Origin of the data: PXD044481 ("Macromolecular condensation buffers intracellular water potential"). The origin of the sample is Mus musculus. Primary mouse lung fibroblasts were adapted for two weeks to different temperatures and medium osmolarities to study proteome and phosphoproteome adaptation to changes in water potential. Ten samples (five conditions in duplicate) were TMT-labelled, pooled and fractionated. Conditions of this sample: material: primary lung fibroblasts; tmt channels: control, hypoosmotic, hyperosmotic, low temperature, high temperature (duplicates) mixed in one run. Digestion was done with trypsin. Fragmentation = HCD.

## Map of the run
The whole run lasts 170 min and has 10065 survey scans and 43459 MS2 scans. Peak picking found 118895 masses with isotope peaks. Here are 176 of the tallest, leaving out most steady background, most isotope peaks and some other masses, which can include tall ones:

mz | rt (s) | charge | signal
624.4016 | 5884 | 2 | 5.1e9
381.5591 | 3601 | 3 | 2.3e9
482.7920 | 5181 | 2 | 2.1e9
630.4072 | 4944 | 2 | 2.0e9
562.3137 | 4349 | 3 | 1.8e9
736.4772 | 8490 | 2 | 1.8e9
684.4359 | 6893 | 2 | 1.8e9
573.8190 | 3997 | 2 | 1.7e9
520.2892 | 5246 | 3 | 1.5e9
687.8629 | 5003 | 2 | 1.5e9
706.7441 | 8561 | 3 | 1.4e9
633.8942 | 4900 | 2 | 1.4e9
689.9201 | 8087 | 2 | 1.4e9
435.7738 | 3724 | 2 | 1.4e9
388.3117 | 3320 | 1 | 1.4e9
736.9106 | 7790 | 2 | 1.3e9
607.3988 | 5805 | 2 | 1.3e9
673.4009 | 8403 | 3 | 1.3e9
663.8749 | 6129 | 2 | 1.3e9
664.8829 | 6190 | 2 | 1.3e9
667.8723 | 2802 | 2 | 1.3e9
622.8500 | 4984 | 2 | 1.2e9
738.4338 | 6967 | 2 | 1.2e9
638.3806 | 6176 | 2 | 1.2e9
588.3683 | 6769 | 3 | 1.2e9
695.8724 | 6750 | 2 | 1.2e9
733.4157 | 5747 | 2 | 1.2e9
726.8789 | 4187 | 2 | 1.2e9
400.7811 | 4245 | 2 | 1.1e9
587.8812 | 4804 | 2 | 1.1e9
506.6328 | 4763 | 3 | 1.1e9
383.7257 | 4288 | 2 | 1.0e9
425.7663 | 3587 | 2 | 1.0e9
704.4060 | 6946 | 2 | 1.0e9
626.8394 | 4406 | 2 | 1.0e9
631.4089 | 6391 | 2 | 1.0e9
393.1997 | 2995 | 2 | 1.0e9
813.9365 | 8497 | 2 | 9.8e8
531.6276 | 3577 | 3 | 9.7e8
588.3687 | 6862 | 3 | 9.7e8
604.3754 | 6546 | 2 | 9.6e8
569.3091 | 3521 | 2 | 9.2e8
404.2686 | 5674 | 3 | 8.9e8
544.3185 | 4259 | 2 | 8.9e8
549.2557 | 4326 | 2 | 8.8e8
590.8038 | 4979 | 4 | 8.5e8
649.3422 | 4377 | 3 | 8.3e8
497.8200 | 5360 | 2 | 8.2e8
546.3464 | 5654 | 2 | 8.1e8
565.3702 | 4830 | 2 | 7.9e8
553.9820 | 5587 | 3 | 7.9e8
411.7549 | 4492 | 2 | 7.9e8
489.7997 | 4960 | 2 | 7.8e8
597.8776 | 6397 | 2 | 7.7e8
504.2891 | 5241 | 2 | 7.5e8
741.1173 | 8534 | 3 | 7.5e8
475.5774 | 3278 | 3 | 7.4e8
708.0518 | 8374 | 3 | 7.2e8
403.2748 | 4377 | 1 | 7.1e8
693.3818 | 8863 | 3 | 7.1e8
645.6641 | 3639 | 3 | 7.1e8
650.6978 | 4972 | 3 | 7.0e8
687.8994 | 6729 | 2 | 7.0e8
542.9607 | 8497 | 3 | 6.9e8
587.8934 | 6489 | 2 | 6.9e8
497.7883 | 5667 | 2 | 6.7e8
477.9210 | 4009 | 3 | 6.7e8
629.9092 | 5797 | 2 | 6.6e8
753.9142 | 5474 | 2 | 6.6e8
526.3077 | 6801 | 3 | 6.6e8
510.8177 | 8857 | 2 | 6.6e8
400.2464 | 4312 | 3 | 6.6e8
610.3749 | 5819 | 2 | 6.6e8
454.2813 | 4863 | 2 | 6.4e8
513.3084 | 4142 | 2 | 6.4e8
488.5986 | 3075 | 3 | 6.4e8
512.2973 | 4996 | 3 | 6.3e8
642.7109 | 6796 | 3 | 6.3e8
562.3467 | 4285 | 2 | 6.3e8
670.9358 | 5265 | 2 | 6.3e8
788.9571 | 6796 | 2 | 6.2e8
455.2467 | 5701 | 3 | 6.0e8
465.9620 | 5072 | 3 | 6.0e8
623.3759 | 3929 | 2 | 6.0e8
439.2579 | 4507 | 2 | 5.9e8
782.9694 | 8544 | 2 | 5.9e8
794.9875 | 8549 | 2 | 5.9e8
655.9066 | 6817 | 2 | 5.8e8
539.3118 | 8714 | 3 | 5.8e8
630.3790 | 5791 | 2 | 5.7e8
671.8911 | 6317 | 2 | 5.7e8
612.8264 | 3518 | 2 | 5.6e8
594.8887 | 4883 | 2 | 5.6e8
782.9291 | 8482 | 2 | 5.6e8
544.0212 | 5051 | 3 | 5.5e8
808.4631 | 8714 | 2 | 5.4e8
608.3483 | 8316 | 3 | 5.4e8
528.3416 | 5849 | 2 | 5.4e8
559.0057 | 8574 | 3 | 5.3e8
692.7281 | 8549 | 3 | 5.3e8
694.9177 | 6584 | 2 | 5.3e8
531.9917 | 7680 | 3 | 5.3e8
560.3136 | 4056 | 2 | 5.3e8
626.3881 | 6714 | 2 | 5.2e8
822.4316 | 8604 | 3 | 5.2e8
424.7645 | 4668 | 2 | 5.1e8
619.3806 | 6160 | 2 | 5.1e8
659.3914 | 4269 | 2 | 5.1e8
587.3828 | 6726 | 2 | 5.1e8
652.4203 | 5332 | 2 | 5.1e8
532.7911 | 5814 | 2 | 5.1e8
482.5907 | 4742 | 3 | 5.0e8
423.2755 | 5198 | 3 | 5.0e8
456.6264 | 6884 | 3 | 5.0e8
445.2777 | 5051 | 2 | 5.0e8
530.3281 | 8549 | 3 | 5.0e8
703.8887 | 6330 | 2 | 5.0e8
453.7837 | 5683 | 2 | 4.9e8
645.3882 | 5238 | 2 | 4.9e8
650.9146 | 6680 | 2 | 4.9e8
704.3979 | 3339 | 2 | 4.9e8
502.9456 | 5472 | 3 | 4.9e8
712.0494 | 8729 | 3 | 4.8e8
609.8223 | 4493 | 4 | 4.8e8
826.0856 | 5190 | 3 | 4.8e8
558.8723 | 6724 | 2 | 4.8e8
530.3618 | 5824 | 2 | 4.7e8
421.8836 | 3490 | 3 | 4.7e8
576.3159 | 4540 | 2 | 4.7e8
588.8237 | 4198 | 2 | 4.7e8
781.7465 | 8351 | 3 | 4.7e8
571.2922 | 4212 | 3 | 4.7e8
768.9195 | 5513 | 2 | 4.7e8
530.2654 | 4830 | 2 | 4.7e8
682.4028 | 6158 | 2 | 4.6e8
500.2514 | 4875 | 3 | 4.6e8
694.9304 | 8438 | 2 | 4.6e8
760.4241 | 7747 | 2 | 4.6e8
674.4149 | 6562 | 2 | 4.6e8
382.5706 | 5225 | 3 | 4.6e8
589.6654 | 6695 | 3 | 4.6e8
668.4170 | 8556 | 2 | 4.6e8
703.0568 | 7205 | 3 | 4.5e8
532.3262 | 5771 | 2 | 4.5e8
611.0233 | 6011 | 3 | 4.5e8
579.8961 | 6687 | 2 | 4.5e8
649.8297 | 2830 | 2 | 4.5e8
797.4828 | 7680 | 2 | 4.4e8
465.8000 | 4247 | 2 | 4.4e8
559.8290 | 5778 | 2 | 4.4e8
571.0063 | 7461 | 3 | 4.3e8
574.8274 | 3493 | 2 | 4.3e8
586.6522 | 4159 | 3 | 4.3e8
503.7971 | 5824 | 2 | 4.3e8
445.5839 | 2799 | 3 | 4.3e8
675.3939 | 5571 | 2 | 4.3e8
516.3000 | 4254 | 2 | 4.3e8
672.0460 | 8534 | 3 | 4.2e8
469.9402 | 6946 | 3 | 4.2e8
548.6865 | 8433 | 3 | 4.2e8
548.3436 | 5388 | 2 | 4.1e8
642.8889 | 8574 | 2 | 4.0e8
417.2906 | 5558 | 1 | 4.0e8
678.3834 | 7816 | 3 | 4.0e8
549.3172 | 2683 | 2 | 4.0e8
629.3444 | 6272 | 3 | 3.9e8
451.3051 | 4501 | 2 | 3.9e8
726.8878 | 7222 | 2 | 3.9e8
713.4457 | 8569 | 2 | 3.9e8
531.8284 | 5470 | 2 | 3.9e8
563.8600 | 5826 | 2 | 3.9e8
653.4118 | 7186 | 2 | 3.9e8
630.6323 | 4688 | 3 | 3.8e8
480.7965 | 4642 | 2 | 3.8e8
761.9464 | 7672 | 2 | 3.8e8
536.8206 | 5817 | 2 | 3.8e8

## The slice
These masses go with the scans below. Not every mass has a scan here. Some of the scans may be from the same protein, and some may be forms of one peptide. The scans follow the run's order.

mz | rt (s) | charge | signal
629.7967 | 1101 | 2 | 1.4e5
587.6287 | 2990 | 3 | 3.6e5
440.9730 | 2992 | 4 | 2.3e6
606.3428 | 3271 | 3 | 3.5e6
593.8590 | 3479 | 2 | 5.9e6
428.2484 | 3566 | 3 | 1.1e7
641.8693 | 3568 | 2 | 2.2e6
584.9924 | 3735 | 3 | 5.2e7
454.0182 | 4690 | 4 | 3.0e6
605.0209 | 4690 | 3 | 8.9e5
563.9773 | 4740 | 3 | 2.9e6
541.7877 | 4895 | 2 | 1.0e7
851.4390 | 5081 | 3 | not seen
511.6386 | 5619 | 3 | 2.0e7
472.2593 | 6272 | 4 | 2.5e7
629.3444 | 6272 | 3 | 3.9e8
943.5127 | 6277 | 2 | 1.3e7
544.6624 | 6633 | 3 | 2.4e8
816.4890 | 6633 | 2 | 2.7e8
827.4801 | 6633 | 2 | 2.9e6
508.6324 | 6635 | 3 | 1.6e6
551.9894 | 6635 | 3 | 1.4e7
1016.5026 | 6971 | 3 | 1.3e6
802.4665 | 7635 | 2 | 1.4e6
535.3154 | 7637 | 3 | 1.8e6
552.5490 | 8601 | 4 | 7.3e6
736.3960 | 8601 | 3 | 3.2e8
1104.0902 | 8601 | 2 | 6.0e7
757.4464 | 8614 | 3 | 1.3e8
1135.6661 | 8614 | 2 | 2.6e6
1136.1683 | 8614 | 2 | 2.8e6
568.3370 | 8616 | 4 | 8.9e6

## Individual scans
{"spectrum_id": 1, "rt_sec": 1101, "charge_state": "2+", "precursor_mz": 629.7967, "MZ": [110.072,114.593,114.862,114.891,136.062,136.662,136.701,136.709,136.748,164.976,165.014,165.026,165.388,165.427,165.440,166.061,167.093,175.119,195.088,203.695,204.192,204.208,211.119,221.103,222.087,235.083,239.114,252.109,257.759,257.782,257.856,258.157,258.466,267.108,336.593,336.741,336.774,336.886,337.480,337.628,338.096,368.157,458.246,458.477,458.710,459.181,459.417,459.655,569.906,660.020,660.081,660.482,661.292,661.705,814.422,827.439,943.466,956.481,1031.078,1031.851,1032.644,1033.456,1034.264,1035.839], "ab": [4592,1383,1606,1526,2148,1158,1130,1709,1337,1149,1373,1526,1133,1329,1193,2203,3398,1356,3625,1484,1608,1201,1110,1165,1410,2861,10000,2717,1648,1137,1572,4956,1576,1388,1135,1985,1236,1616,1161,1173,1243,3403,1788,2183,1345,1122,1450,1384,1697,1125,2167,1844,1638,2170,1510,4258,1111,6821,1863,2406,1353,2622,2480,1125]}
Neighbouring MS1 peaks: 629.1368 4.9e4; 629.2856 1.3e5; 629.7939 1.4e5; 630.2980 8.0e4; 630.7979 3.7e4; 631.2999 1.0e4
Proposed sequence: no reliable match

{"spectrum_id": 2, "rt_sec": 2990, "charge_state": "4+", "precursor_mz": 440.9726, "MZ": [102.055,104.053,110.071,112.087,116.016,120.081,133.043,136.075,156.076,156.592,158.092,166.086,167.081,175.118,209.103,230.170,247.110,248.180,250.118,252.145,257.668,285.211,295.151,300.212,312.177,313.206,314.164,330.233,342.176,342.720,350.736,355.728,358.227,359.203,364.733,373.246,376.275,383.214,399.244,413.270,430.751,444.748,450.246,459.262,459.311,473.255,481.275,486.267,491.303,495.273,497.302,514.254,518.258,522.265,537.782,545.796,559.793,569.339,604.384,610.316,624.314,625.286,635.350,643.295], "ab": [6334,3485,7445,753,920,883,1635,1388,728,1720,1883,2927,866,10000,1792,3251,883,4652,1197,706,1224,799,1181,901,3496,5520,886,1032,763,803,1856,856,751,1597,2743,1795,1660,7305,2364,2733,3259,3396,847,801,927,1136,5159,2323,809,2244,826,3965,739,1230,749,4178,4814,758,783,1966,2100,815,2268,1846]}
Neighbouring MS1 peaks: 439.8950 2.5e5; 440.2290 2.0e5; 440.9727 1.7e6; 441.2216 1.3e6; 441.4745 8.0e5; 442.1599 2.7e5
Proposed sequence: [TMT6plex]-RQLTC[Carbamidomethyl]TEEMAHR [98%]
From: Na(+)/H(+) exchange regulatory cofactor NHE-RF2 (Nherf2, Q9JHL1)
Ions assigned:
102.055	immonium E
104.053	immonium M
110.071	immonium H
112.087	immonium R-NH3
133.043	immonium C(cam)
156.592	y(2)++
158.092	y(1)-NH3
175.118	y(1)
209.103	internal AH
230.170	cleaved tag
257.668	b(2)++
295.151	y(2)-NH3
312.177	y(2)
355.728	b(4)-H2O++
364.733	b(4)++
383.214	y(3)
444.748	b(5)++
486.267	b(6)-H2O++
495.273	b(6)++
497.302	b(2)-NH3
514.254	y(4)
559.793	b(7)++
624.314	b(8)++
625.286	y(5)-H2O
643.295	y(5)

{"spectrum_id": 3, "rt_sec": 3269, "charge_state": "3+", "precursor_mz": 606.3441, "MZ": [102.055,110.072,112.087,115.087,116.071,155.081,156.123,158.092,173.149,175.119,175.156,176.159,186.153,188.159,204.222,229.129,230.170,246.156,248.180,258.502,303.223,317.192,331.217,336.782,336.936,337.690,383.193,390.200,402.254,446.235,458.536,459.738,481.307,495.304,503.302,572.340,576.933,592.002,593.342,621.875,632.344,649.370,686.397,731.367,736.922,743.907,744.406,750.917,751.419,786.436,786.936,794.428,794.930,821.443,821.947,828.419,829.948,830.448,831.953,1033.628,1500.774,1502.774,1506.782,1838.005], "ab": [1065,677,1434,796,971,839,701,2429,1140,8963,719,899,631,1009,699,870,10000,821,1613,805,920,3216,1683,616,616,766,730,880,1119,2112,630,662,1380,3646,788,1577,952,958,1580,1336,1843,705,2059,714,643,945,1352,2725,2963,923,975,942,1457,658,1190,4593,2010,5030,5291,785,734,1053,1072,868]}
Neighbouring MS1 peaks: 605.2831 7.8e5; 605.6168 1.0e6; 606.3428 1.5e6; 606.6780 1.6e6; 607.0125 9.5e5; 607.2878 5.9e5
Proposed sequence: [TMT6plex]-TATEK[TMT6plex]PGVEEAAR [99%]
From: NADPH:adrenodoxin oxidoreductase, mitochondrial (Fdxr, Q61578)
Ions assigned:
102.055	immonium E
112.087	immonium R-NH3
155.081	internal PG
158.092	y(1)-NH3
175.119	y(1)
229.129	y(2)-NH3
230.170	cleaved tag
246.156	y(2)
303.223	a(1)
317.192	y(3)
331.217	b(1)
383.193	internal PGVE
402.254	b(2)
446.235	y(4)
495.304	b(5)++
503.302	b(3)
572.340	b(7)++
593.342	y(9)++
621.875	b(8)++
632.344	b(4)
686.397	b(9)++
731.367	y(7)
743.907	y(12)++
744.406	y(12)++ iso1
750.917	b(10)++
751.419	b(10)++ iso1
786.436	b(11)++
786.936	b(11)++ iso1
821.947	b(12)++
828.419	y(8)

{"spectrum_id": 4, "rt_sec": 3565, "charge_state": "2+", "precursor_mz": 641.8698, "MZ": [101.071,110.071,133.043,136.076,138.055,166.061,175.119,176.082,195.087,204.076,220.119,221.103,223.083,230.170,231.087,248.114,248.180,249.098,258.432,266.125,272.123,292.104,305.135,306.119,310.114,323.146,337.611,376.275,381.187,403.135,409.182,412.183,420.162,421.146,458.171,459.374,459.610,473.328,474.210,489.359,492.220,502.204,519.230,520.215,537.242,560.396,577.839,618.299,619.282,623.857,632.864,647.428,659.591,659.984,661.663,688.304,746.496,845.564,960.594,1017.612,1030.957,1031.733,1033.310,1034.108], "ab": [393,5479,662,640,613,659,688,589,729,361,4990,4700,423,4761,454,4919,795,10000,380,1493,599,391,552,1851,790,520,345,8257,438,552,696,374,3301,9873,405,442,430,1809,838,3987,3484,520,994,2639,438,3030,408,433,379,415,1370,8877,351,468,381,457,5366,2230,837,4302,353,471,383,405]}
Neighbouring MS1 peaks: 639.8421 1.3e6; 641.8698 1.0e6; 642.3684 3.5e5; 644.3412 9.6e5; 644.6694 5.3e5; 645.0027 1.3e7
Proposed sequence: QHGDVVSAIK[TMT6plex] [99%]
From: Na(+)/H(+) exchange regulatory cofactor NHE-RF1 (Nherf1, P70441)
Ions assigned:
101.071	a(1)
110.071	immonium H
195.087	internal HG
230.170	cleaved tag
248.114	b(2)-H2O
249.098	b(2)-NH3
266.125	b(2)
272.123	internal GDV
305.135	b(3)-H2O
306.119	b(3)-NH3
310.114	internal HGD
323.146	b(3)
376.275	y(1)
409.182	internal HGDV
420.162	b(4)-H2O
421.146	b(4)-NH3
489.359	y(2)
519.230	b(5)-H2O
520.215	b(5)-NH3
537.242	b(5)
560.396	y(3)
577.839	y(9)++
618.299	b(6)-H2O
619.282	b(6)-NH3
632.864	p-H2O++
647.428	y(4)
746.496	y(5)
845.564	y(6)
960.594	y(7)
1017.612	y(8)

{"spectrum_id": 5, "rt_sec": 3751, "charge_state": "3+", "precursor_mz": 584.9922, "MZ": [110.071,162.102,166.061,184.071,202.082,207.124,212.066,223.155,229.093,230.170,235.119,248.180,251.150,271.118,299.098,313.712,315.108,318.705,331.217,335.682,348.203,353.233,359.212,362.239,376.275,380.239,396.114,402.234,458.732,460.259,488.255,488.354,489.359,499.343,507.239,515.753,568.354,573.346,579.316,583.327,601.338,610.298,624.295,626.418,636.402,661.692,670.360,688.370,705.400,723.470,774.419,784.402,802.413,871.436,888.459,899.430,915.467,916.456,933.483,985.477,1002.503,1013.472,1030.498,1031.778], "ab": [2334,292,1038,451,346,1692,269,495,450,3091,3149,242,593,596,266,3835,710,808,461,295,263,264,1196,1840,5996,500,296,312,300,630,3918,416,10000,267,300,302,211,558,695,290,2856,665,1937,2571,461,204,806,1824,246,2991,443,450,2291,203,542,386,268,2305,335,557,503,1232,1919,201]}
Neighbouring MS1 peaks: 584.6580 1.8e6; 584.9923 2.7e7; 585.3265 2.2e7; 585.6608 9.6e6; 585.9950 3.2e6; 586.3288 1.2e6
Proposed sequence: [TMT6plex]-EEISNNNPHLK[TMT6plex] [99%]
From: GrpE protein homolog 1, mitochondrial (Grpel1, Q99LP6)
Ions assigned:
110.071	immonium H
184.071	internal SN-H2O
202.082	internal SN
207.124	internal PH-CO
223.155	internal HL-CO
229.093	internal NN
230.170	cleaved tag
235.119	internal PH
251.150	internal HL
313.712	y(3)++
331.217	a(1)
348.203	internal PHL
359.212	b(1)
362.239	y(4)++
376.275	y(1)
460.259	a(2)
488.255	b(2)
489.359	y(2)
573.346	a(3)
579.316	p-NH3+++
583.327	b(3)-H2O
601.338	b(3)
624.295	b(9)-NH3++
626.418	y(3)
670.360	b(4)-H2O
688.370	b(4)
723.470	y(4)
774.419	a(5)
784.402	b(5)-H2O
802.413	b(5)
888.459	a(6)
899.430	b(6)-NH3
916.456	b(6)
1002.503	a(7)
1013.472	b(7)-NH3
1030.498	b(7)

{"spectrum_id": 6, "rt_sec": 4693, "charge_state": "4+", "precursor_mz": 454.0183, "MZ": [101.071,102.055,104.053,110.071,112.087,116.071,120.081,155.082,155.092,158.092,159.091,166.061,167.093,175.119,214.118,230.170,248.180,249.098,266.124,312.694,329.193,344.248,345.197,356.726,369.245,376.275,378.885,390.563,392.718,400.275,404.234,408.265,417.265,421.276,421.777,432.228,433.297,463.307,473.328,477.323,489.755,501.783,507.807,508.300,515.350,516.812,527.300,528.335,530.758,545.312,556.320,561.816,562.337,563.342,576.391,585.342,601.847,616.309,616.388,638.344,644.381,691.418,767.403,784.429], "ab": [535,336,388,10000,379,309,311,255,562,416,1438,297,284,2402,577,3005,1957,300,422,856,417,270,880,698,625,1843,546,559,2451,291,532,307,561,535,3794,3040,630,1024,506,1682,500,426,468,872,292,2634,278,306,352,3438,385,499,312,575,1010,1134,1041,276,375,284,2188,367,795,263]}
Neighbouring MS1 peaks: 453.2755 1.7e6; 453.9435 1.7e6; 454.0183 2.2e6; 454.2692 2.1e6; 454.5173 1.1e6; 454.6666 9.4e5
Proposed sequence: [TMT6plex]-DSIVHQAGMLK[TMT6plex]R [99%]
From: Actin-related protein 2/3 complex subunit 2 (Arpc2, Q9CVB6)
Ions assigned:
101.071	immonium Q
104.053	immonium M
110.071	immonium H
112.087	immonium R-NH3
158.092	y(1)-NH3
175.119	y(1)
230.170	cleaved tag
266.124	internal HQ
345.197	b(1)
390.563	y(8)+++
404.234	a(2)
417.265	y(5)++
432.228	b(2)
508.300	y(7)-NH3++
515.350	y(2)-NH3
516.812	y(7)++
527.300	b(3)-H2O
545.312	b(3)
585.342	y(8)++
616.388	a(4)
644.381	b(4)
691.418	y(10)++

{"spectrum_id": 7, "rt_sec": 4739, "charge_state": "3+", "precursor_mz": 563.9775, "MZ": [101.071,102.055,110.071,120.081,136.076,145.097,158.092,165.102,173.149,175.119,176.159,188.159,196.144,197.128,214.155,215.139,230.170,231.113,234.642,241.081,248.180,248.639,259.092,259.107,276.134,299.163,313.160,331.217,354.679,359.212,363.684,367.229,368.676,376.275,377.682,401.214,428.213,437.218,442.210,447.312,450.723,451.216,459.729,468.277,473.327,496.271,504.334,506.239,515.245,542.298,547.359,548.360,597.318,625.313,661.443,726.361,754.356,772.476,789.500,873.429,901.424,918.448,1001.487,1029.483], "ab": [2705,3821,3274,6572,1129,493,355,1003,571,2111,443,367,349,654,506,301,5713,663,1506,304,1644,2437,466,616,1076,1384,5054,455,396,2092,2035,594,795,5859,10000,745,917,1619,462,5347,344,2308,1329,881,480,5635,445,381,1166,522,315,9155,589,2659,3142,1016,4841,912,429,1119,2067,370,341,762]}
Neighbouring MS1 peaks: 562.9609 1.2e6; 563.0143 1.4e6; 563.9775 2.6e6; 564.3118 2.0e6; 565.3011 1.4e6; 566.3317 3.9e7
Proposed sequence: [TMT6plex]-EHEEFQITAK[TMT6plex] [99%]
From: Triple functional domain protein (Trio, Q0KL02)
Ions assigned:
101.071	immonium Q
102.055	immonium E
110.071	immonium H
120.081	immonium F
197.128	internal IT-H2O
215.139	internal IT
230.170	cleaved tag
241.081	internal EE-H2O
248.639	b(2)++
259.092	internal EE
276.134	internal FQ
313.160	b(3)++
331.217	a(1)
359.212	b(1)
368.676	b(4)-H2O++
376.275	y(1)
377.682	b(4)++
442.210	b(5)-H2O++
447.312	y(2)
451.216	b(5)++
468.277	a(2)
496.271	b(2)
506.239	b(6)-H2O++
515.245	b(6)++
548.360	y(3)
597.318	a(3)
625.313	b(3)
661.443	y(4)
726.361	a(4)
754.356	b(4)
772.476	y(5)-NH3
789.500	y(5)
873.429	a(5)
901.424	b(5)
1001.487	a(6)
1029.483	b(6)

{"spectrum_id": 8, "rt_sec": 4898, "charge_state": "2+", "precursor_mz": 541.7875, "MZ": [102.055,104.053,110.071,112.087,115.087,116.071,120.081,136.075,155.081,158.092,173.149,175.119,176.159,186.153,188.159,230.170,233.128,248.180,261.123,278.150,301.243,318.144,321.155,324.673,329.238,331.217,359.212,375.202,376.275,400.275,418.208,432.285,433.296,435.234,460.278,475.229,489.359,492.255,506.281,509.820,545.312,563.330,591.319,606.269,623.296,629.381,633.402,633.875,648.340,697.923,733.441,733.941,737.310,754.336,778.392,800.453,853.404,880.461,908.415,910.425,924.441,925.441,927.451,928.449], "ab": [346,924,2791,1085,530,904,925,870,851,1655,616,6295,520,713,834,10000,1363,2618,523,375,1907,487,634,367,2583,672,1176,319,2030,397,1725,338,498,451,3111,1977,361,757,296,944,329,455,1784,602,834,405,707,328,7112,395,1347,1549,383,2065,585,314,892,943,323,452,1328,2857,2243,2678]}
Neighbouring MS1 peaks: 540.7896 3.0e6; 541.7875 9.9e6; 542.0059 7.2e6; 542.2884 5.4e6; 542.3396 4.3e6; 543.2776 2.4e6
Proposed sequence: [TMT6plex]-VMMGPYR [98%]
From: Vinculin (Vcl, Q64727)
Ions assigned:
104.053	immonium M
112.087	immonium R-NH3
136.075	immonium Y
155.081	internal GP
158.092	y(1)-NH3
175.119	y(1)
230.170	cleaved tag
233.128	internal PY-CO
261.123	internal PY
301.243	a(1)
318.144	internal GPY
321.155	y(2)-NH3
329.238	b(1)
418.208	y(3)-NH3
432.285	a(2)
435.234	y(3)
460.278	b(2)
475.229	y(4)-NH3
492.255	y(4)
563.330	a(3)
591.319	b(3)
606.269	y(5)-NH3
623.296	y(5)
648.340	b(4)
737.310	y(6)-NH3
754.336	y(6)

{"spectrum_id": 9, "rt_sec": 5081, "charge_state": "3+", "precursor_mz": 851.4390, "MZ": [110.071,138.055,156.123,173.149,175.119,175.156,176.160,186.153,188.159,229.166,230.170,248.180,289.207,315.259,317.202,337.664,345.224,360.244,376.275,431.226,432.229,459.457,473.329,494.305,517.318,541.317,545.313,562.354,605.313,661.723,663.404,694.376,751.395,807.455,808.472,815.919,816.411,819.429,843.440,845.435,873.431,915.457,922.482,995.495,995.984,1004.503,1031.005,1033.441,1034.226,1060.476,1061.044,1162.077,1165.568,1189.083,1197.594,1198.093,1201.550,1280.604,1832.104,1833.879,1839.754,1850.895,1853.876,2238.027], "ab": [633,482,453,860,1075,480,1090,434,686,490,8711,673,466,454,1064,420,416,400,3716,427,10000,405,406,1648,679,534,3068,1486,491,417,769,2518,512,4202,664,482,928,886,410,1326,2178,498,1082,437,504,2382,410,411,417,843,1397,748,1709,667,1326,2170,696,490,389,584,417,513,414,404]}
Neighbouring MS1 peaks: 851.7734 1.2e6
Proposed sequence: [TMT6plex]-SDLPGSEK[TMT6plex]DNEDGSTWK[TMT6plex] [99%]
From: Na(+)/H(+) exchange regulatory cofactor NHE-RF2 (Nherf2, Q9JHL1)
Ions assigned:
230.170	cleaved tag
289.207	a(1)
317.202	b(1)
376.275	y(1)
432.229	b(2)
517.318	a(3)
545.313	b(3)
562.354	y(2)
663.404	y(3)
694.376	b(9)++
751.395	b(10)++
807.455	y(5)
815.919	b(11)++
819.429	y(10)++
843.440	internal PGSEK[TMT6plex]D
845.435	p-H2O+++
873.431	b(12)++
915.457	b(7)
922.482	y(6)
995.495	y(14)-H2O++
995.984	b(15)++
1004.503	y(14)++
1061.044	y(15)++
1165.568	y(8)
1280.604	y(9)

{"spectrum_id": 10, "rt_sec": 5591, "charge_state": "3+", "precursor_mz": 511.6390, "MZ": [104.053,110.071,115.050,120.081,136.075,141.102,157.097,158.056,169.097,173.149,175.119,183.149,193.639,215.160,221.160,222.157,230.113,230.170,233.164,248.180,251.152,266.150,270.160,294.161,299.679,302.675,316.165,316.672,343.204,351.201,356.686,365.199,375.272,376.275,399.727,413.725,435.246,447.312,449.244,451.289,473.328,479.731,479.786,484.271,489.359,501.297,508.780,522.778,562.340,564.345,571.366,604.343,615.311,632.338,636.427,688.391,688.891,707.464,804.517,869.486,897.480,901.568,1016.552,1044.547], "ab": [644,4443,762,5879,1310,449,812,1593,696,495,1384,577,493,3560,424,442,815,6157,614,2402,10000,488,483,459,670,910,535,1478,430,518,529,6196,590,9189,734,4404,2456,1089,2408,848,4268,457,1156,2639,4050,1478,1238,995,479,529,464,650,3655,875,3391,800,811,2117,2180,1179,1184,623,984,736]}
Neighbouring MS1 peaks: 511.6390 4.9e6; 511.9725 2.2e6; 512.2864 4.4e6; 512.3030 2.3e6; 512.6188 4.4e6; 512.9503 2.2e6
Proposed sequence: [TMT6plex]-RDMPPAFIK[TMT6plex] [99%]
From: Vinculin (Vcl, Q64727)
Ions assigned:
104.053	immonium M
120.081	immonium F
141.102	internal PA-CO
169.097	internal PA
193.639	b(1)++
230.170	cleaved tag
251.152	b(2)++
266.150	internal PPA
316.165	internal PAF
316.672	b(3)++
356.686	b(4)-NH3++
365.199	b(4)++
376.275	y(1)
413.725	b(5)++
449.244	b(6)++
451.289	y(6)++
484.271	b(2)-NH3
489.359	y(2)
501.297	b(2)
522.778	b(7)++
604.343	a(3)
615.311	b(3)-NH3
632.338	b(3)
636.427	y(3)
707.464	y(4)
804.517	y(5)
869.486	a(6)
897.480	b(6)
901.568	y(6)
1016.552	a(7)
1044.547	b(7)

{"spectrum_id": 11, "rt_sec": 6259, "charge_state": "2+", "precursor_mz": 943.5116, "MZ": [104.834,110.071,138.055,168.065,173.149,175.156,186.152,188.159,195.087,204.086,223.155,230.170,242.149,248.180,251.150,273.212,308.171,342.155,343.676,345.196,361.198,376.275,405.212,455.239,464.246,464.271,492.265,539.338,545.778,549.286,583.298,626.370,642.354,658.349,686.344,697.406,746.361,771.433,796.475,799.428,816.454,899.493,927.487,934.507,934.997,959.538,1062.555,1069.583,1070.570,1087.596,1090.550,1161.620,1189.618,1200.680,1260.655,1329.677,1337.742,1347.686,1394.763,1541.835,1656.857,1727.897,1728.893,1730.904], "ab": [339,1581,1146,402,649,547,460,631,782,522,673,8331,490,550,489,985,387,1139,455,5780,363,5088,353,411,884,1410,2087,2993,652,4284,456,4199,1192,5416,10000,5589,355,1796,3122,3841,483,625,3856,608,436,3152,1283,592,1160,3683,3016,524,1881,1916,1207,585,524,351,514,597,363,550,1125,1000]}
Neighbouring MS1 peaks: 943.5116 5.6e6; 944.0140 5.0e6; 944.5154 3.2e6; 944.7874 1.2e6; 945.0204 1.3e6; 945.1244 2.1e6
Proposed sequence: [TMT6plex]-DFGHIQYVASYK[TMT6plex] [99%]
From: Lactadherin (Mfge8, P21956)
Ions assigned:
110.071	immonium H
195.087	internal GH
223.155	internal HI-CO
230.170	cleaved tag
242.149	internal IQ
251.150	internal HI
308.171	internal GHI
342.155	internal FGH
345.196	b(1)
376.275	y(1)
405.212	internal IQY
455.239	b(6)-H2O++
464.246	b(6)++
464.271	a(2)
492.265	b(2)
539.338	y(2)
545.778	b(7)++
549.286	b(3)
626.370	y(3)
658.349	a(4)
686.344	b(4)
697.406	y(4)
771.433	a(5)
796.475	y(5)
799.428	b(5)
899.493	a(6)
927.487	b(6)
934.507	p-H2O++
934.997	p-NH3++
959.538	y(6)
1062.555	a(7)
1069.583	y(7)-H2O
1070.570	y(7)-NH3
1087.596	y(7)
1090.550	b(7)
1161.620	a(8)
1189.618	b(8)
1200.680	y(8)
1260.655	b(9)
1329.677	b(10)-H2O
1337.742	y(9)
1347.686	b(10)
1394.763	y(10)
1541.835	y(11)

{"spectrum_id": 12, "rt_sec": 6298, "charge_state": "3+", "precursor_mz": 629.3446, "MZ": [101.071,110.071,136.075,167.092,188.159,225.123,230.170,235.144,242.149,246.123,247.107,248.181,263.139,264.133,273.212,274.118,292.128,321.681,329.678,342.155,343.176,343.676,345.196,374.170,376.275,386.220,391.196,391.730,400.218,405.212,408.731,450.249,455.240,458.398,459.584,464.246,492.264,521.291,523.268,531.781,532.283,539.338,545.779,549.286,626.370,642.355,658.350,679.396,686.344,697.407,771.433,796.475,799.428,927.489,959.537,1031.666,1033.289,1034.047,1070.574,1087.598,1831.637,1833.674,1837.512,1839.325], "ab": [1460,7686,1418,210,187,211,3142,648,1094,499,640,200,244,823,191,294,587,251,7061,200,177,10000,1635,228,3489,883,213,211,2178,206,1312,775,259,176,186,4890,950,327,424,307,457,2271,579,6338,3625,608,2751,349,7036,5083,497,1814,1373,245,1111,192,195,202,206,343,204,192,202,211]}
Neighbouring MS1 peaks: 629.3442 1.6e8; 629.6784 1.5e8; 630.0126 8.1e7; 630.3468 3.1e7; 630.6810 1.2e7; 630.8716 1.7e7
Same neutral mass as scan 11, in a different charge state. The peaks in common include scan 11's b(7)++, y(1), y(2), y(3), y(4), y(5), y(6) and y(7).
Proposed sequence: [TMT6plex]-DFGHIQYVASYK[TMT6plex] [99%]
From: Lactadherin (Mfge8, P21956)
Ions assigned:
101.071	immonium Q
110.071	immonium H
136.075	immonium Y
230.170	cleaved tag
235.144	internal YV-CO
242.149	internal IQ
263.139	internal YV
264.133	internal QY-CO
292.128	internal QY
342.155	internal FGH
343.676	b(4)++
345.196	b(1)
376.275	y(1)
391.196	internal QYV
400.218	b(5)++
405.212	internal IQY
455.240	b(6)-H2O++
464.246	b(6)++
492.264	b(2)
521.291	a(3)
539.338	y(2)
545.779	b(7)++
549.286	b(3)
626.370	y(3)
658.350	a(4)
679.396	y(4)-H2O
686.344	b(4)
697.407	y(4)
771.433	a(5)
796.475	y(5)
799.428	b(5)
927.489	b(6)
959.537	y(6)
1070.574	y(7)-NH3
1087.598	y(7)

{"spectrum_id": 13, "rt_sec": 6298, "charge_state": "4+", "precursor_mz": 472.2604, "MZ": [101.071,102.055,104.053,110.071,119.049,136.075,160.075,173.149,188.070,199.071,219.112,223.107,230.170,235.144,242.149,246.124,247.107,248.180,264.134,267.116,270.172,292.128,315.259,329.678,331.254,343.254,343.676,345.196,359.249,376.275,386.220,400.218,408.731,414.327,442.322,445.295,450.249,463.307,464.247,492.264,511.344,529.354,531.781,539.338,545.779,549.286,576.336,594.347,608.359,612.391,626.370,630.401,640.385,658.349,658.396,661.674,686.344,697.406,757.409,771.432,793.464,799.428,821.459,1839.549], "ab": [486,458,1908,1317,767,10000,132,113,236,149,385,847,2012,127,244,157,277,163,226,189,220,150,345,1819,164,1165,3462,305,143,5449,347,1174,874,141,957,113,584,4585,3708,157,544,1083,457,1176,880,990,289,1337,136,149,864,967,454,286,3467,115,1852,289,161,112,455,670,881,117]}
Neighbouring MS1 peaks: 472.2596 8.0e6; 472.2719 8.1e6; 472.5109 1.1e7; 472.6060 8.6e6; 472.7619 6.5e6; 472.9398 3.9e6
Same neutral mass as scan 12, at another charge and at about the same time. Shared peaks include scan 12's b(5), b(5)++, b(6)++, b(7)++, y(1), y(2), y(3) and y(4).
Proposed sequence: [TMT6plex]-DFGHIQYVASYK[TMT6plex] [99%]
From: Lactadherin (Mfge8, P21956)
Ions assigned:
101.071	immonium Q
110.071	immonium H
136.075	immonium Y
230.170	cleaved tag
242.149	internal IQ
264.134	internal QY-CO
270.172	y(2)++
292.128	internal QY
343.676	b(4)++
345.196	b(1)
359.249	y(1)-NH3
376.275	y(1)
400.218	b(5)++
464.247	b(6)++
492.264	b(2)
539.338	y(2)
545.779	b(7)++
549.286	b(3)
608.359	y(3)-H2O
626.370	y(3)
658.349	a(4)
686.344	b(4)
697.406	y(4)
771.432	a(5)
799.428	b(5)

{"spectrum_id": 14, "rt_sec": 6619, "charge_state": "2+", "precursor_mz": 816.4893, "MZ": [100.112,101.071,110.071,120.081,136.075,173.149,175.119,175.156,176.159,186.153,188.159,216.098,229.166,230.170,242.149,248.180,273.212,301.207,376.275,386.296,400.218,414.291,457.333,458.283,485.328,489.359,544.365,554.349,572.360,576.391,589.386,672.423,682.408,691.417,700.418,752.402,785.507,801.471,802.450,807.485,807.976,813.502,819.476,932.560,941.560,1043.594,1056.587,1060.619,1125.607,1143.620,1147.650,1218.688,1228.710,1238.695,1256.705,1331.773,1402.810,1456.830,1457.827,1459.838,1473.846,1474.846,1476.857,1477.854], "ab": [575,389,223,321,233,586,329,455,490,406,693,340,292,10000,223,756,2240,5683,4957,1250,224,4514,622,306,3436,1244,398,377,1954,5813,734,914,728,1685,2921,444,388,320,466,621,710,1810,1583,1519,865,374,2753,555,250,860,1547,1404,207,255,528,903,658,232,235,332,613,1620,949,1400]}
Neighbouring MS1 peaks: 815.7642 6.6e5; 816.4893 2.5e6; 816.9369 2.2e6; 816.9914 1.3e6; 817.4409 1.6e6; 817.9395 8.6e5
Proposed sequence: [TMT6plex]-ALASQLQDSLK[TMT6plex] [99%]
From: Vinculin (Vcl, Q64727)
Ions assigned:
101.071	immonium Q
216.098	internal SQ
230.170	cleaved tag
242.149	internal QL
273.212	a(1)
301.207	b(1)
376.275	y(1)
386.296	a(2)
400.218	internal LASQ
414.291	b(2)
457.333	a(3)
485.328	b(3)
489.359	y(2)
544.365	a(4)
554.349	b(4)-H2O
572.360	b(4)
576.391	y(3)
672.423	a(5)
682.408	b(5)-H2O
691.417	y(4)
700.418	b(5)
785.507	a(6)
801.471	y(5)-H2O
802.450	y(5)-NH3
807.485	p-H2O++
807.976	p-NH3++
813.502	b(6)
819.476	y(5)
932.560	y(6)
941.560	b(7)
1043.594	y(7)-NH3
1056.587	b(8)
1060.619	y(7)
1125.607	b(9)-H2O
1143.620	b(9)
1147.650	y(8)
1218.688	y(9)
1228.710	a(10)
1238.695	b(10)-H2O
1256.705	b(10)
1331.773	y(10)

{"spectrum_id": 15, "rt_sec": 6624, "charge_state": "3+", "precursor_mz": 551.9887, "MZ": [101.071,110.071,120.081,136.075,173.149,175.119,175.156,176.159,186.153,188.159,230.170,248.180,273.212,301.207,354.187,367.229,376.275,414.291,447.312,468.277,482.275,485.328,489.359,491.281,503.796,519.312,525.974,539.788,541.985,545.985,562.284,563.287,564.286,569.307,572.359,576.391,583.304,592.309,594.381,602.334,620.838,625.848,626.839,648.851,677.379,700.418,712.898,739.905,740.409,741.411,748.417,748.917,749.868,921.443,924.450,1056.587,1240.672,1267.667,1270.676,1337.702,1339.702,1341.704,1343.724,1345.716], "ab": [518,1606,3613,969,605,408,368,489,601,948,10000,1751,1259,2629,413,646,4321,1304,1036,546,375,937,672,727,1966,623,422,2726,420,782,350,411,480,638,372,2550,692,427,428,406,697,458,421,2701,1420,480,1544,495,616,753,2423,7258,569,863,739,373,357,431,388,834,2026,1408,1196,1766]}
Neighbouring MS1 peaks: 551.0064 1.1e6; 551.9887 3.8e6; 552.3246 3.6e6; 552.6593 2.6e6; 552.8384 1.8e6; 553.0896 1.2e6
Against scan 14, the neutral mass is about 21.98 Da heavier. Recurring here: scan 14's b(1), b(2), b(3), b(4), b(5), y(1), y(2) and y(3). Shifted by that mass: that scan's y(9) to 1240.672.
Proposed sequence: [TMT6plex]-ALASQLQDSLK[TMT6plex] with a sodium ion in place of a proton (+21.982 Da) (unlocalised) [90%]
From: Vinculin (Vcl, Q64727)
Ions assigned:
101.071	immonium Q
230.170	cleaved tag
273.212	a(1)
301.207	b(1)
376.275	y(1)
414.291	b(2)
485.328	b(3)
489.359	y(2)
545.985	p-H2O+++
572.359	b(4)
576.391	y(3)
620.838	y(9)++
677.379	y(10)++
700.418	b(5)
1240.672	y(9)

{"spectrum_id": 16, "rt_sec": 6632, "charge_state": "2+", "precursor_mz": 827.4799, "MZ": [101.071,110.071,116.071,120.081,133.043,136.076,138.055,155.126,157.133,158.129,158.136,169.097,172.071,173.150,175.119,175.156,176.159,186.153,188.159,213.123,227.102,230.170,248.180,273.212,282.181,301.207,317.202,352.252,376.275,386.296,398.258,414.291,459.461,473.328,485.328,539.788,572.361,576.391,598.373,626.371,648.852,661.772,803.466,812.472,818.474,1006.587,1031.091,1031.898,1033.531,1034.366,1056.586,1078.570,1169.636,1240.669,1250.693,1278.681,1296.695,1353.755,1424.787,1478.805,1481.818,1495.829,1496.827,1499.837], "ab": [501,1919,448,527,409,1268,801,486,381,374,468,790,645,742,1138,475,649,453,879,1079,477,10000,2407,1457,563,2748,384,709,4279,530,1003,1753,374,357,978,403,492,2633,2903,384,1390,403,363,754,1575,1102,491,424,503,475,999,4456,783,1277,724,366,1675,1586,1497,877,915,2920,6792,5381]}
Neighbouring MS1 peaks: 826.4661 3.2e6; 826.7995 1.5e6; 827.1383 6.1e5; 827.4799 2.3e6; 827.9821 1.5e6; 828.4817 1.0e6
Same neutral mass as scan 15, in a different charge state and at about the same time. Shared peaks include scan 15's b(1), b(2), b(3), b(4), y(1), y(3) and y(9).
Proposed sequence: [TMT6plex]-ALASQLQDSLK[TMT6plex] with a sodium ion in place of a proton (+21.982 Da) (unlocalised) [90%]
From: Vinculin (Vcl, Q64727)
Ions assigned:
101.071	immonium Q
230.170	cleaved tag
273.212	a(1)
301.207	b(1)
376.275	y(1)
386.296	a(2)
414.291	b(2)
485.328	b(3)
572.361	b(4)
576.391	y(3)
818.474	p-H2O++
1078.570	b(8)
1169.636	y(8)
1240.669	y(9)
1250.693	a(10)
1278.681	b(10)
1353.755	y(10)

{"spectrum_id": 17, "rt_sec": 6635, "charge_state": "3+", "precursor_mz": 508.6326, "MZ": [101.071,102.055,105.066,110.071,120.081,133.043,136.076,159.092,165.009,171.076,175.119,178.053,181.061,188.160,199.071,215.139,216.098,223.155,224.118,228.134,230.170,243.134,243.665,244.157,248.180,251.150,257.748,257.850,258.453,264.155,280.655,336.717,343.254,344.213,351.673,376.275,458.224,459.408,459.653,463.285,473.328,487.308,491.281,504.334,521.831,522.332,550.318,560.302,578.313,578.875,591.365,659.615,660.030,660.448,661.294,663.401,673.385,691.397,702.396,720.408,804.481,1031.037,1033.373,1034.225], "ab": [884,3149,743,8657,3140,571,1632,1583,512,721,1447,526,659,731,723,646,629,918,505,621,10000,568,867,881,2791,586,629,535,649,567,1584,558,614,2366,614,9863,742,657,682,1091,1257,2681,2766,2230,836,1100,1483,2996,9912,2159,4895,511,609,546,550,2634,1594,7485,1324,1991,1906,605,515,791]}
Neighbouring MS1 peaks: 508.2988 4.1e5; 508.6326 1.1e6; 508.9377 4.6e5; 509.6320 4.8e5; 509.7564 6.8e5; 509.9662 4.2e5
Proposed sequence: [TMT6plex]-NFSLLESQK[TMT6plex] [99%]
From: Cytosolic iron-sulfur assembly component 3 (Ciao3, Q7TMW6)
Ions assigned:
101.071	immonium Q
102.055	immonium E
120.081	immonium F
215.139	internal LE-CO
216.098	internal SQ
230.170	cleaved tag
243.134	internal LE
244.157	y(2)-NH3++
344.213	b(1)
376.275	y(1)
458.224	internal LESQ
463.285	a(2)
487.308	y(2)-NH3
491.281	b(2)
504.334	y(2)
550.318	a(3)
560.302	b(3)-H2O
578.313	b(3)
591.365	y(3)
663.401	a(4)
673.385	b(4)-H2O
691.397	b(4)
702.396	y(4)-H2O
720.408	y(4)
804.481	b(5)

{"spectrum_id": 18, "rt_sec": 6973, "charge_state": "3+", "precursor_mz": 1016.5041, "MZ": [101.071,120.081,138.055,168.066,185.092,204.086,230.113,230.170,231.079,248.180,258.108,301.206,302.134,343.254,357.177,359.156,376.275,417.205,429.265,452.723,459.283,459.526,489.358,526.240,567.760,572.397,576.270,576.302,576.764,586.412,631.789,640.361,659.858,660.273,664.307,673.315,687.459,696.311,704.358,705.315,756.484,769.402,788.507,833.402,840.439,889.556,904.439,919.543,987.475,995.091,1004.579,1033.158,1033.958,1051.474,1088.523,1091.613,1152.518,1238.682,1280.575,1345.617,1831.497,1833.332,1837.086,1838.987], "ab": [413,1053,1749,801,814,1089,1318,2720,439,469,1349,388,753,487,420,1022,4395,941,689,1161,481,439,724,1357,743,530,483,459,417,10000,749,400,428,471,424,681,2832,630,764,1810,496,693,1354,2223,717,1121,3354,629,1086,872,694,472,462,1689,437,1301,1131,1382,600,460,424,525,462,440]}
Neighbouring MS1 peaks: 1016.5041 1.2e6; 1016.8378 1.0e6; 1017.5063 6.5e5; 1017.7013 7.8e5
Proposed sequence: [TMT6plex]-AQM[Oxidation]QEAM[Oxidation]TQEVSDVFSDTTTPIK[TMT6plex] [99%]
From: Vinculin (Vcl, Q64727)
Ions assigned:
101.071	immonium Q
120.081	immonium F
230.113	internal TQ
230.170	cleaved tag
258.108	internal QE
301.206	b(1)
302.134	internal VSD
357.177	internal QEV
359.156	internal TQE
376.275	y(1)
429.265	b(2)
489.358	y(2)
576.302	b(3)
586.412	y(3)
640.361	b(4)-CH4SO
687.459	y(4)
704.358	b(4)
769.402	b(5)-CH4SO
788.507	y(5)
833.402	b(5)
840.439	b(6)-CH4SO
889.556	y(6)
904.439	b(6)
987.475	b(7)-CH4SO
1004.579	y(7)
1051.474	b(7)
1088.523	b(8)-CH4SO
1091.613	y(8)
1152.518	b(8)
1238.682	y(9)
1280.575	b(9)
1345.617	b(10)-CH4SO

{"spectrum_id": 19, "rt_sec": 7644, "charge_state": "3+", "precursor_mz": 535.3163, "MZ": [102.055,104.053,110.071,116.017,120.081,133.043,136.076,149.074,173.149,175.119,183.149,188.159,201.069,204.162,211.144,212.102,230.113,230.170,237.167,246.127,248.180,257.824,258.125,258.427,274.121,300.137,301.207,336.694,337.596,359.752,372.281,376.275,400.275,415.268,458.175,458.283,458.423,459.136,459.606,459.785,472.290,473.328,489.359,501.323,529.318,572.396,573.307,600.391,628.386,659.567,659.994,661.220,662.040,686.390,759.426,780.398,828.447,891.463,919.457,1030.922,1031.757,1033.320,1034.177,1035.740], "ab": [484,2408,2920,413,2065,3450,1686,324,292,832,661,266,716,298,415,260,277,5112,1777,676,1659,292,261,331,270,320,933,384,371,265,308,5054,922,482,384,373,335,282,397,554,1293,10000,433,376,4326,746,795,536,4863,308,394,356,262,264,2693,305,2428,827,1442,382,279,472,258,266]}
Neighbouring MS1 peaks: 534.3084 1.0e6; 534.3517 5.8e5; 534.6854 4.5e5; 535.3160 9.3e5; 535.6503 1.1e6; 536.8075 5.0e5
Proposed sequence: [TMT6plex]-AVEVMC[Carbamidomethyl]IVPK[TMT6plex] [99%]
From: Triple functional domain protein (Trio, Q0KL02)
Ions assigned:
102.055	immonium E
104.053	immonium M
133.043	immonium C(cam)
230.170	cleaved tag
237.167	y(2)++
246.127	internal C[Carbamidomethyl]I-CO
274.121	internal C[Carbamidomethyl]I
301.207	b(1)
372.281	a(2)
376.275	y(1)
400.275	b(2)
473.328	y(2)
501.323	a(3)
529.318	b(3)
572.396	y(3)
600.391	a(4)
628.386	b(4)
759.426	b(5)
891.463	a(6)
919.457	b(6)

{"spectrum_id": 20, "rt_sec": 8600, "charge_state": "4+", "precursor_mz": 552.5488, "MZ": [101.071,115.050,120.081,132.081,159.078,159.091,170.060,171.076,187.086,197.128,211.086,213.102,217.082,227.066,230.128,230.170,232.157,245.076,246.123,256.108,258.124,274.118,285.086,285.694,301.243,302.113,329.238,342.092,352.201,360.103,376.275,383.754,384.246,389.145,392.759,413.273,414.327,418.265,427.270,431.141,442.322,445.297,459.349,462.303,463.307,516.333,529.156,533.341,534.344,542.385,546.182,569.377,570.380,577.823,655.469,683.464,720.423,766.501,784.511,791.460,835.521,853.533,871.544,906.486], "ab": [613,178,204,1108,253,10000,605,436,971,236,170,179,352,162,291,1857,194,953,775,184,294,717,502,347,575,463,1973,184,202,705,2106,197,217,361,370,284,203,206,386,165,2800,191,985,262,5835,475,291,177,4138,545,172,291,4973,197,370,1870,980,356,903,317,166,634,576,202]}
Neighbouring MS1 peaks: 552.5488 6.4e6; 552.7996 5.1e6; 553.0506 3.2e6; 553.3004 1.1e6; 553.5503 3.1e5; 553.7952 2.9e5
Proposed sequence: [TMT6plex]-VLQLTSWDEDAWASK[TMT6plex] [99%]
From: Vinculin (Vcl, Q64727)
Ions assigned:
101.071	immonium Q
159.078	internal AS
159.091	immonium W
217.082	internal DE-CO
227.066	internal DE-H2O
230.128	internal AW-CO
230.170	cleaved tag
232.157	y(2)++
245.076	internal DE
246.123	internal SW-CO
256.108	internal SW-H2O
258.124	internal AW
274.118	internal SW
301.243	a(1)
302.113	internal WD
329.238	b(1)
342.092	internal DED-H2O
352.201	y(4)-NH3++
360.103	internal DED
376.275	y(1)
389.145	internal SWD
414.327	a(2)
431.141	internal DEDA
442.322	b(2)
445.297	y(2)-H2O
463.307	y(2)
516.333	y(3)-H2O
534.344	y(3)
542.385	a(3)
546.182	internal WDED
570.380	b(3)
655.469	a(4)
683.464	b(4)
720.423	y(4)
766.501	b(5)-H2O
784.511	b(5)
791.460	y(5)
853.533	b(6)-H2O
871.544	b(6)
906.486	y(6)

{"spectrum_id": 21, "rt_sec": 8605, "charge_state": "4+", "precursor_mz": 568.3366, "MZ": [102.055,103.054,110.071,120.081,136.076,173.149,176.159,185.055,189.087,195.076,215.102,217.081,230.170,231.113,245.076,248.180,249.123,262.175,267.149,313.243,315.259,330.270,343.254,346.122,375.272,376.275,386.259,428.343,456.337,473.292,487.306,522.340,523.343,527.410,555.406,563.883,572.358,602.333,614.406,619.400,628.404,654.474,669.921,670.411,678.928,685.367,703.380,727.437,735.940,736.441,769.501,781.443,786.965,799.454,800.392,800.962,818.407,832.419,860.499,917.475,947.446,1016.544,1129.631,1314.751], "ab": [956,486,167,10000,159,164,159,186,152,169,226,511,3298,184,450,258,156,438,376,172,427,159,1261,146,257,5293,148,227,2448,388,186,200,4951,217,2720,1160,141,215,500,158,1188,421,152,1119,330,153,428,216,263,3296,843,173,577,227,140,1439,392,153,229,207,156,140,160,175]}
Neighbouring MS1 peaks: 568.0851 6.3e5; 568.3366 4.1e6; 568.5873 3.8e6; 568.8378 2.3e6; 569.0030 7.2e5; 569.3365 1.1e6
Proposed sequence: [TMT6plex]-LLVVDK[TMT6plex]ETDEFFK[TMT6plex] [99%]
From: Na(+)/H(+) exchange regulatory cofactor NHE-RF1 (Nherf1, P70441)
Ions assigned:
102.055	immonium E
120.081	immonium F
189.087	internal TD-CO
215.102	internal VD
217.081	internal TD
230.170	cleaved tag
245.076	internal DE
262.175	y(2)++
315.259	a(1)
343.254	b(1)
346.122	internal ETD
376.275	y(1)
428.343	a(2)
456.337	b(2)
473.292	internal DK[TMT6plex]
487.306	internal K[TMT6plex]E
523.343	y(2)
527.410	a(3)
555.406	b(3)
563.883	b(6)++
572.358	internal VDK[TMT6plex]
602.333	internal DK[TMT6plex]E
619.400	b(7)-H2O++
628.404	b(7)++
654.474	b(4)
669.921	b(8)-H2O++
670.411	y(3)
678.928	b(8)++
703.380	internal DK[TMT6plex]ET
727.437	b(9)-H2O++
736.441	b(9)++
769.501	b(5)
781.443	y(4)-H2O
799.454	y(4)
800.962	b(10)++

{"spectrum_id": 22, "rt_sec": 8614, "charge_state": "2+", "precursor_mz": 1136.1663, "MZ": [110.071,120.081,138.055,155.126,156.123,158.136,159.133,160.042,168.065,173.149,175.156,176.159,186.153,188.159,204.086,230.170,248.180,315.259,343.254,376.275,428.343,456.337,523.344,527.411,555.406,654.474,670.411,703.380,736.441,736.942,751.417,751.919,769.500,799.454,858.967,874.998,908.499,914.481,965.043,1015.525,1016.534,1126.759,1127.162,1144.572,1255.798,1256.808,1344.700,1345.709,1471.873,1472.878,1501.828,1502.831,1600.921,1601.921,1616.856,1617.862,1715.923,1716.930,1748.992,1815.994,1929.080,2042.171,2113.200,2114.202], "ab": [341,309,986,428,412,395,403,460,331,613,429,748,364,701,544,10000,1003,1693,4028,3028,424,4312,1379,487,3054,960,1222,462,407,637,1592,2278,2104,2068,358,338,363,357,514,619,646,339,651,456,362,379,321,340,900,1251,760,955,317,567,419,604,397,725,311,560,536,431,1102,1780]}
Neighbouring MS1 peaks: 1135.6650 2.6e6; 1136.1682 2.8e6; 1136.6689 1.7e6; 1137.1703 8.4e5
Proposed sequence: [TMT6plex]-LLVVDK[TMT6plex]ETDEFFK[TMT6plex] with an M+1 precursor [99%]
From: Na(+)/H(+) exchange regulatory cofactor NHE-RF1 (Nherf1, P70441)
Ions assigned:
120.081	immonium F
230.170	cleaved tag
315.259	a(1)
343.254	b(1)
376.275	y(1)
428.343	a(2)
456.337	b(2)
523.344	y(2)
527.411	a(3)
555.406	b(3)
654.474	b(4)
670.411	y(3)
703.380	internal DK[TMT6plex]ET
736.441	b(9)++
736.942	b(9)++ iso1
751.417	y(8)++
751.919	y(8)++ iso1
769.500	b(5)
799.454	y(4)
914.481	y(5)
1015.525	y(6)
1016.534	y(6) iso1
1126.759	b(6)
1144.572	y(7)
1255.798	b(7)
1256.808	b(7) iso1
1471.873	b(9)
1472.878	b(9) iso1
1501.828	y(8)
1502.831	y(8) iso1
1600.921	b(10)
1601.921	b(10) iso1
1616.856	y(9)
1617.862	y(9) iso1
1715.923	y(10)
1716.930	y(10) iso1

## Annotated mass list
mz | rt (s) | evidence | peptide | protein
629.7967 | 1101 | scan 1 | no label | -
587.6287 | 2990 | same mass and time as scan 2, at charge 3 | [TMT6plex]-RQLTC[Carbamidomethyl]TEEMAHR | Nherf2
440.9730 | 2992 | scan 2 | [TMT6plex]-RQLTC[Carbamidomethyl]TEEMAHR | Nherf2
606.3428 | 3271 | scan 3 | [TMT6plex]-TATEK[TMT6plex]PGVEEAAR | Fdxr
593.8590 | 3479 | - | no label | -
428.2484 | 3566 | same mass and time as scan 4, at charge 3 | QHGDVVSAIK[TMT6plex] | Nherf1
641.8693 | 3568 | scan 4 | QHGDVVSAIK[TMT6plex] | Nherf1
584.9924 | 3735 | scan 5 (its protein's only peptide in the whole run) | [TMT6plex]-EEISNNNPHLK[TMT6plex] | Grpel1 (rests on one peptide)
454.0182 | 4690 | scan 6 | [TMT6plex]-DSIVHQAGMLK[TMT6plex]R | Arpc2
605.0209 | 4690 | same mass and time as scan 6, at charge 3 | [TMT6plex]-DSIVHQAGMLK[TMT6plex]R | Arpc2
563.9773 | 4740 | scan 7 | [TMT6plex]-EHEEFQITAK[TMT6plex] | Trio
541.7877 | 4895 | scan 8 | [TMT6plex]-VMMGPYR | Vcl
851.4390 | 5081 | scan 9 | [TMT6plex]-SDLPGSEK[TMT6plex]DNEDGSTWK[TMT6plex] | Nherf2
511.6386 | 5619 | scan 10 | [TMT6plex]-RDMPPAFIK[TMT6plex] | Vcl
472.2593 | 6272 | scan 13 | [TMT6plex]-DFGHIQYVASYK[TMT6plex] | Mfge8
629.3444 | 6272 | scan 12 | [TMT6plex]-DFGHIQYVASYK[TMT6plex] | Mfge8
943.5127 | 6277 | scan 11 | [TMT6plex]-DFGHIQYVASYK[TMT6plex] | Mfge8
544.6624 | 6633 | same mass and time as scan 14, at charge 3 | [TMT6plex]-ALASQLQDSLK[TMT6plex] | Vcl
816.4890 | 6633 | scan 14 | [TMT6plex]-ALASQLQDSLK[TMT6plex] | Vcl
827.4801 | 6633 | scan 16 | [TMT6plex]-ALASQLQDSLK[TMT6plex] + a sodium ion in place of a proton (+21.982 Da) (site open) | Vcl
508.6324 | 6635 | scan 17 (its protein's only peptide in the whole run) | [TMT6plex]-NFSLLESQK[TMT6plex] | Ciao3 (rests on one peptide)
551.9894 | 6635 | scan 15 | [TMT6plex]-ALASQLQDSLK[TMT6plex] and a sodium ion in place of a proton (+21.982 Da), position not fixed by the fragments | Vcl
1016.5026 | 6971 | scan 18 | [TMT6plex]-AQM[Oxidation]QEAM[Oxidation]TQEVSDVFSDTTTPIK[TMT6plex] | Vcl
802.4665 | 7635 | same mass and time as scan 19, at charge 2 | [TMT6plex]-AVEVMC[Carbamidomethyl]IVPK[TMT6plex] | Trio
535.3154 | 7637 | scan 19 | [TMT6plex]-AVEVMC[Carbamidomethyl]IVPK[TMT6plex] | Trio
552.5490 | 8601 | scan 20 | [TMT6plex]-VLQLTSWDEDAWASK[TMT6plex] | Vcl
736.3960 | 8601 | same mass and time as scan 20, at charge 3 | [TMT6plex]-VLQLTSWDEDAWASK[TMT6plex] | Vcl
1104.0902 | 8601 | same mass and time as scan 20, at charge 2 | [TMT6plex]-VLQLTSWDEDAWASK[TMT6plex] | Vcl
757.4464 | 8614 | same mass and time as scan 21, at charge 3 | [TMT6plex]-LLVVDK[TMT6plex]ETDEFFK[TMT6plex] | Nherf1
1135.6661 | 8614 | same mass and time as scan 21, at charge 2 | [TMT6plex]-LLVVDK[TMT6plex]ETDEFFK[TMT6plex] | Nherf1
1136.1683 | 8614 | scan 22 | [TMT6plex]-LLVVDK[TMT6plex]ETDEFFK[TMT6plex] with an M+1 precursor | Nherf1
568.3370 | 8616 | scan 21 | [TMT6plex]-LLVVDK[TMT6plex]ETDEFFK[TMT6plex] | Nherf1

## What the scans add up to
- Scans 2 and 9: 2 peptides of Na(+)/H(+) exchange regulatory cofactor NHE-RF2 (Nherf2, Q9JHL1). These scans cover residues 99-110 and 275-291 of its 337 residues.
- Scans 4, 21 and 22: 2 peptides of Na(+)/H(+) exchange regulatory cofactor NHE-RF1 (Nherf1, P70441). These scans cover residues 206-215 and 223-235 of its 355 residues.
- Scans 7 and 19: 2 peptides of Triple functional domain protein (Trio, Q0KL02). These scans cover residues 1181-1190 and 2131-2140 of its 3102 residues.
- Scans 8, 10, 14, 15, 16, 18 and 20: 5 peptides of Vinculin (Vcl, Q64727). These scans cover residues 72-80, 247-261, 532-538, 571-581 and 585-607 of its 1066 residues.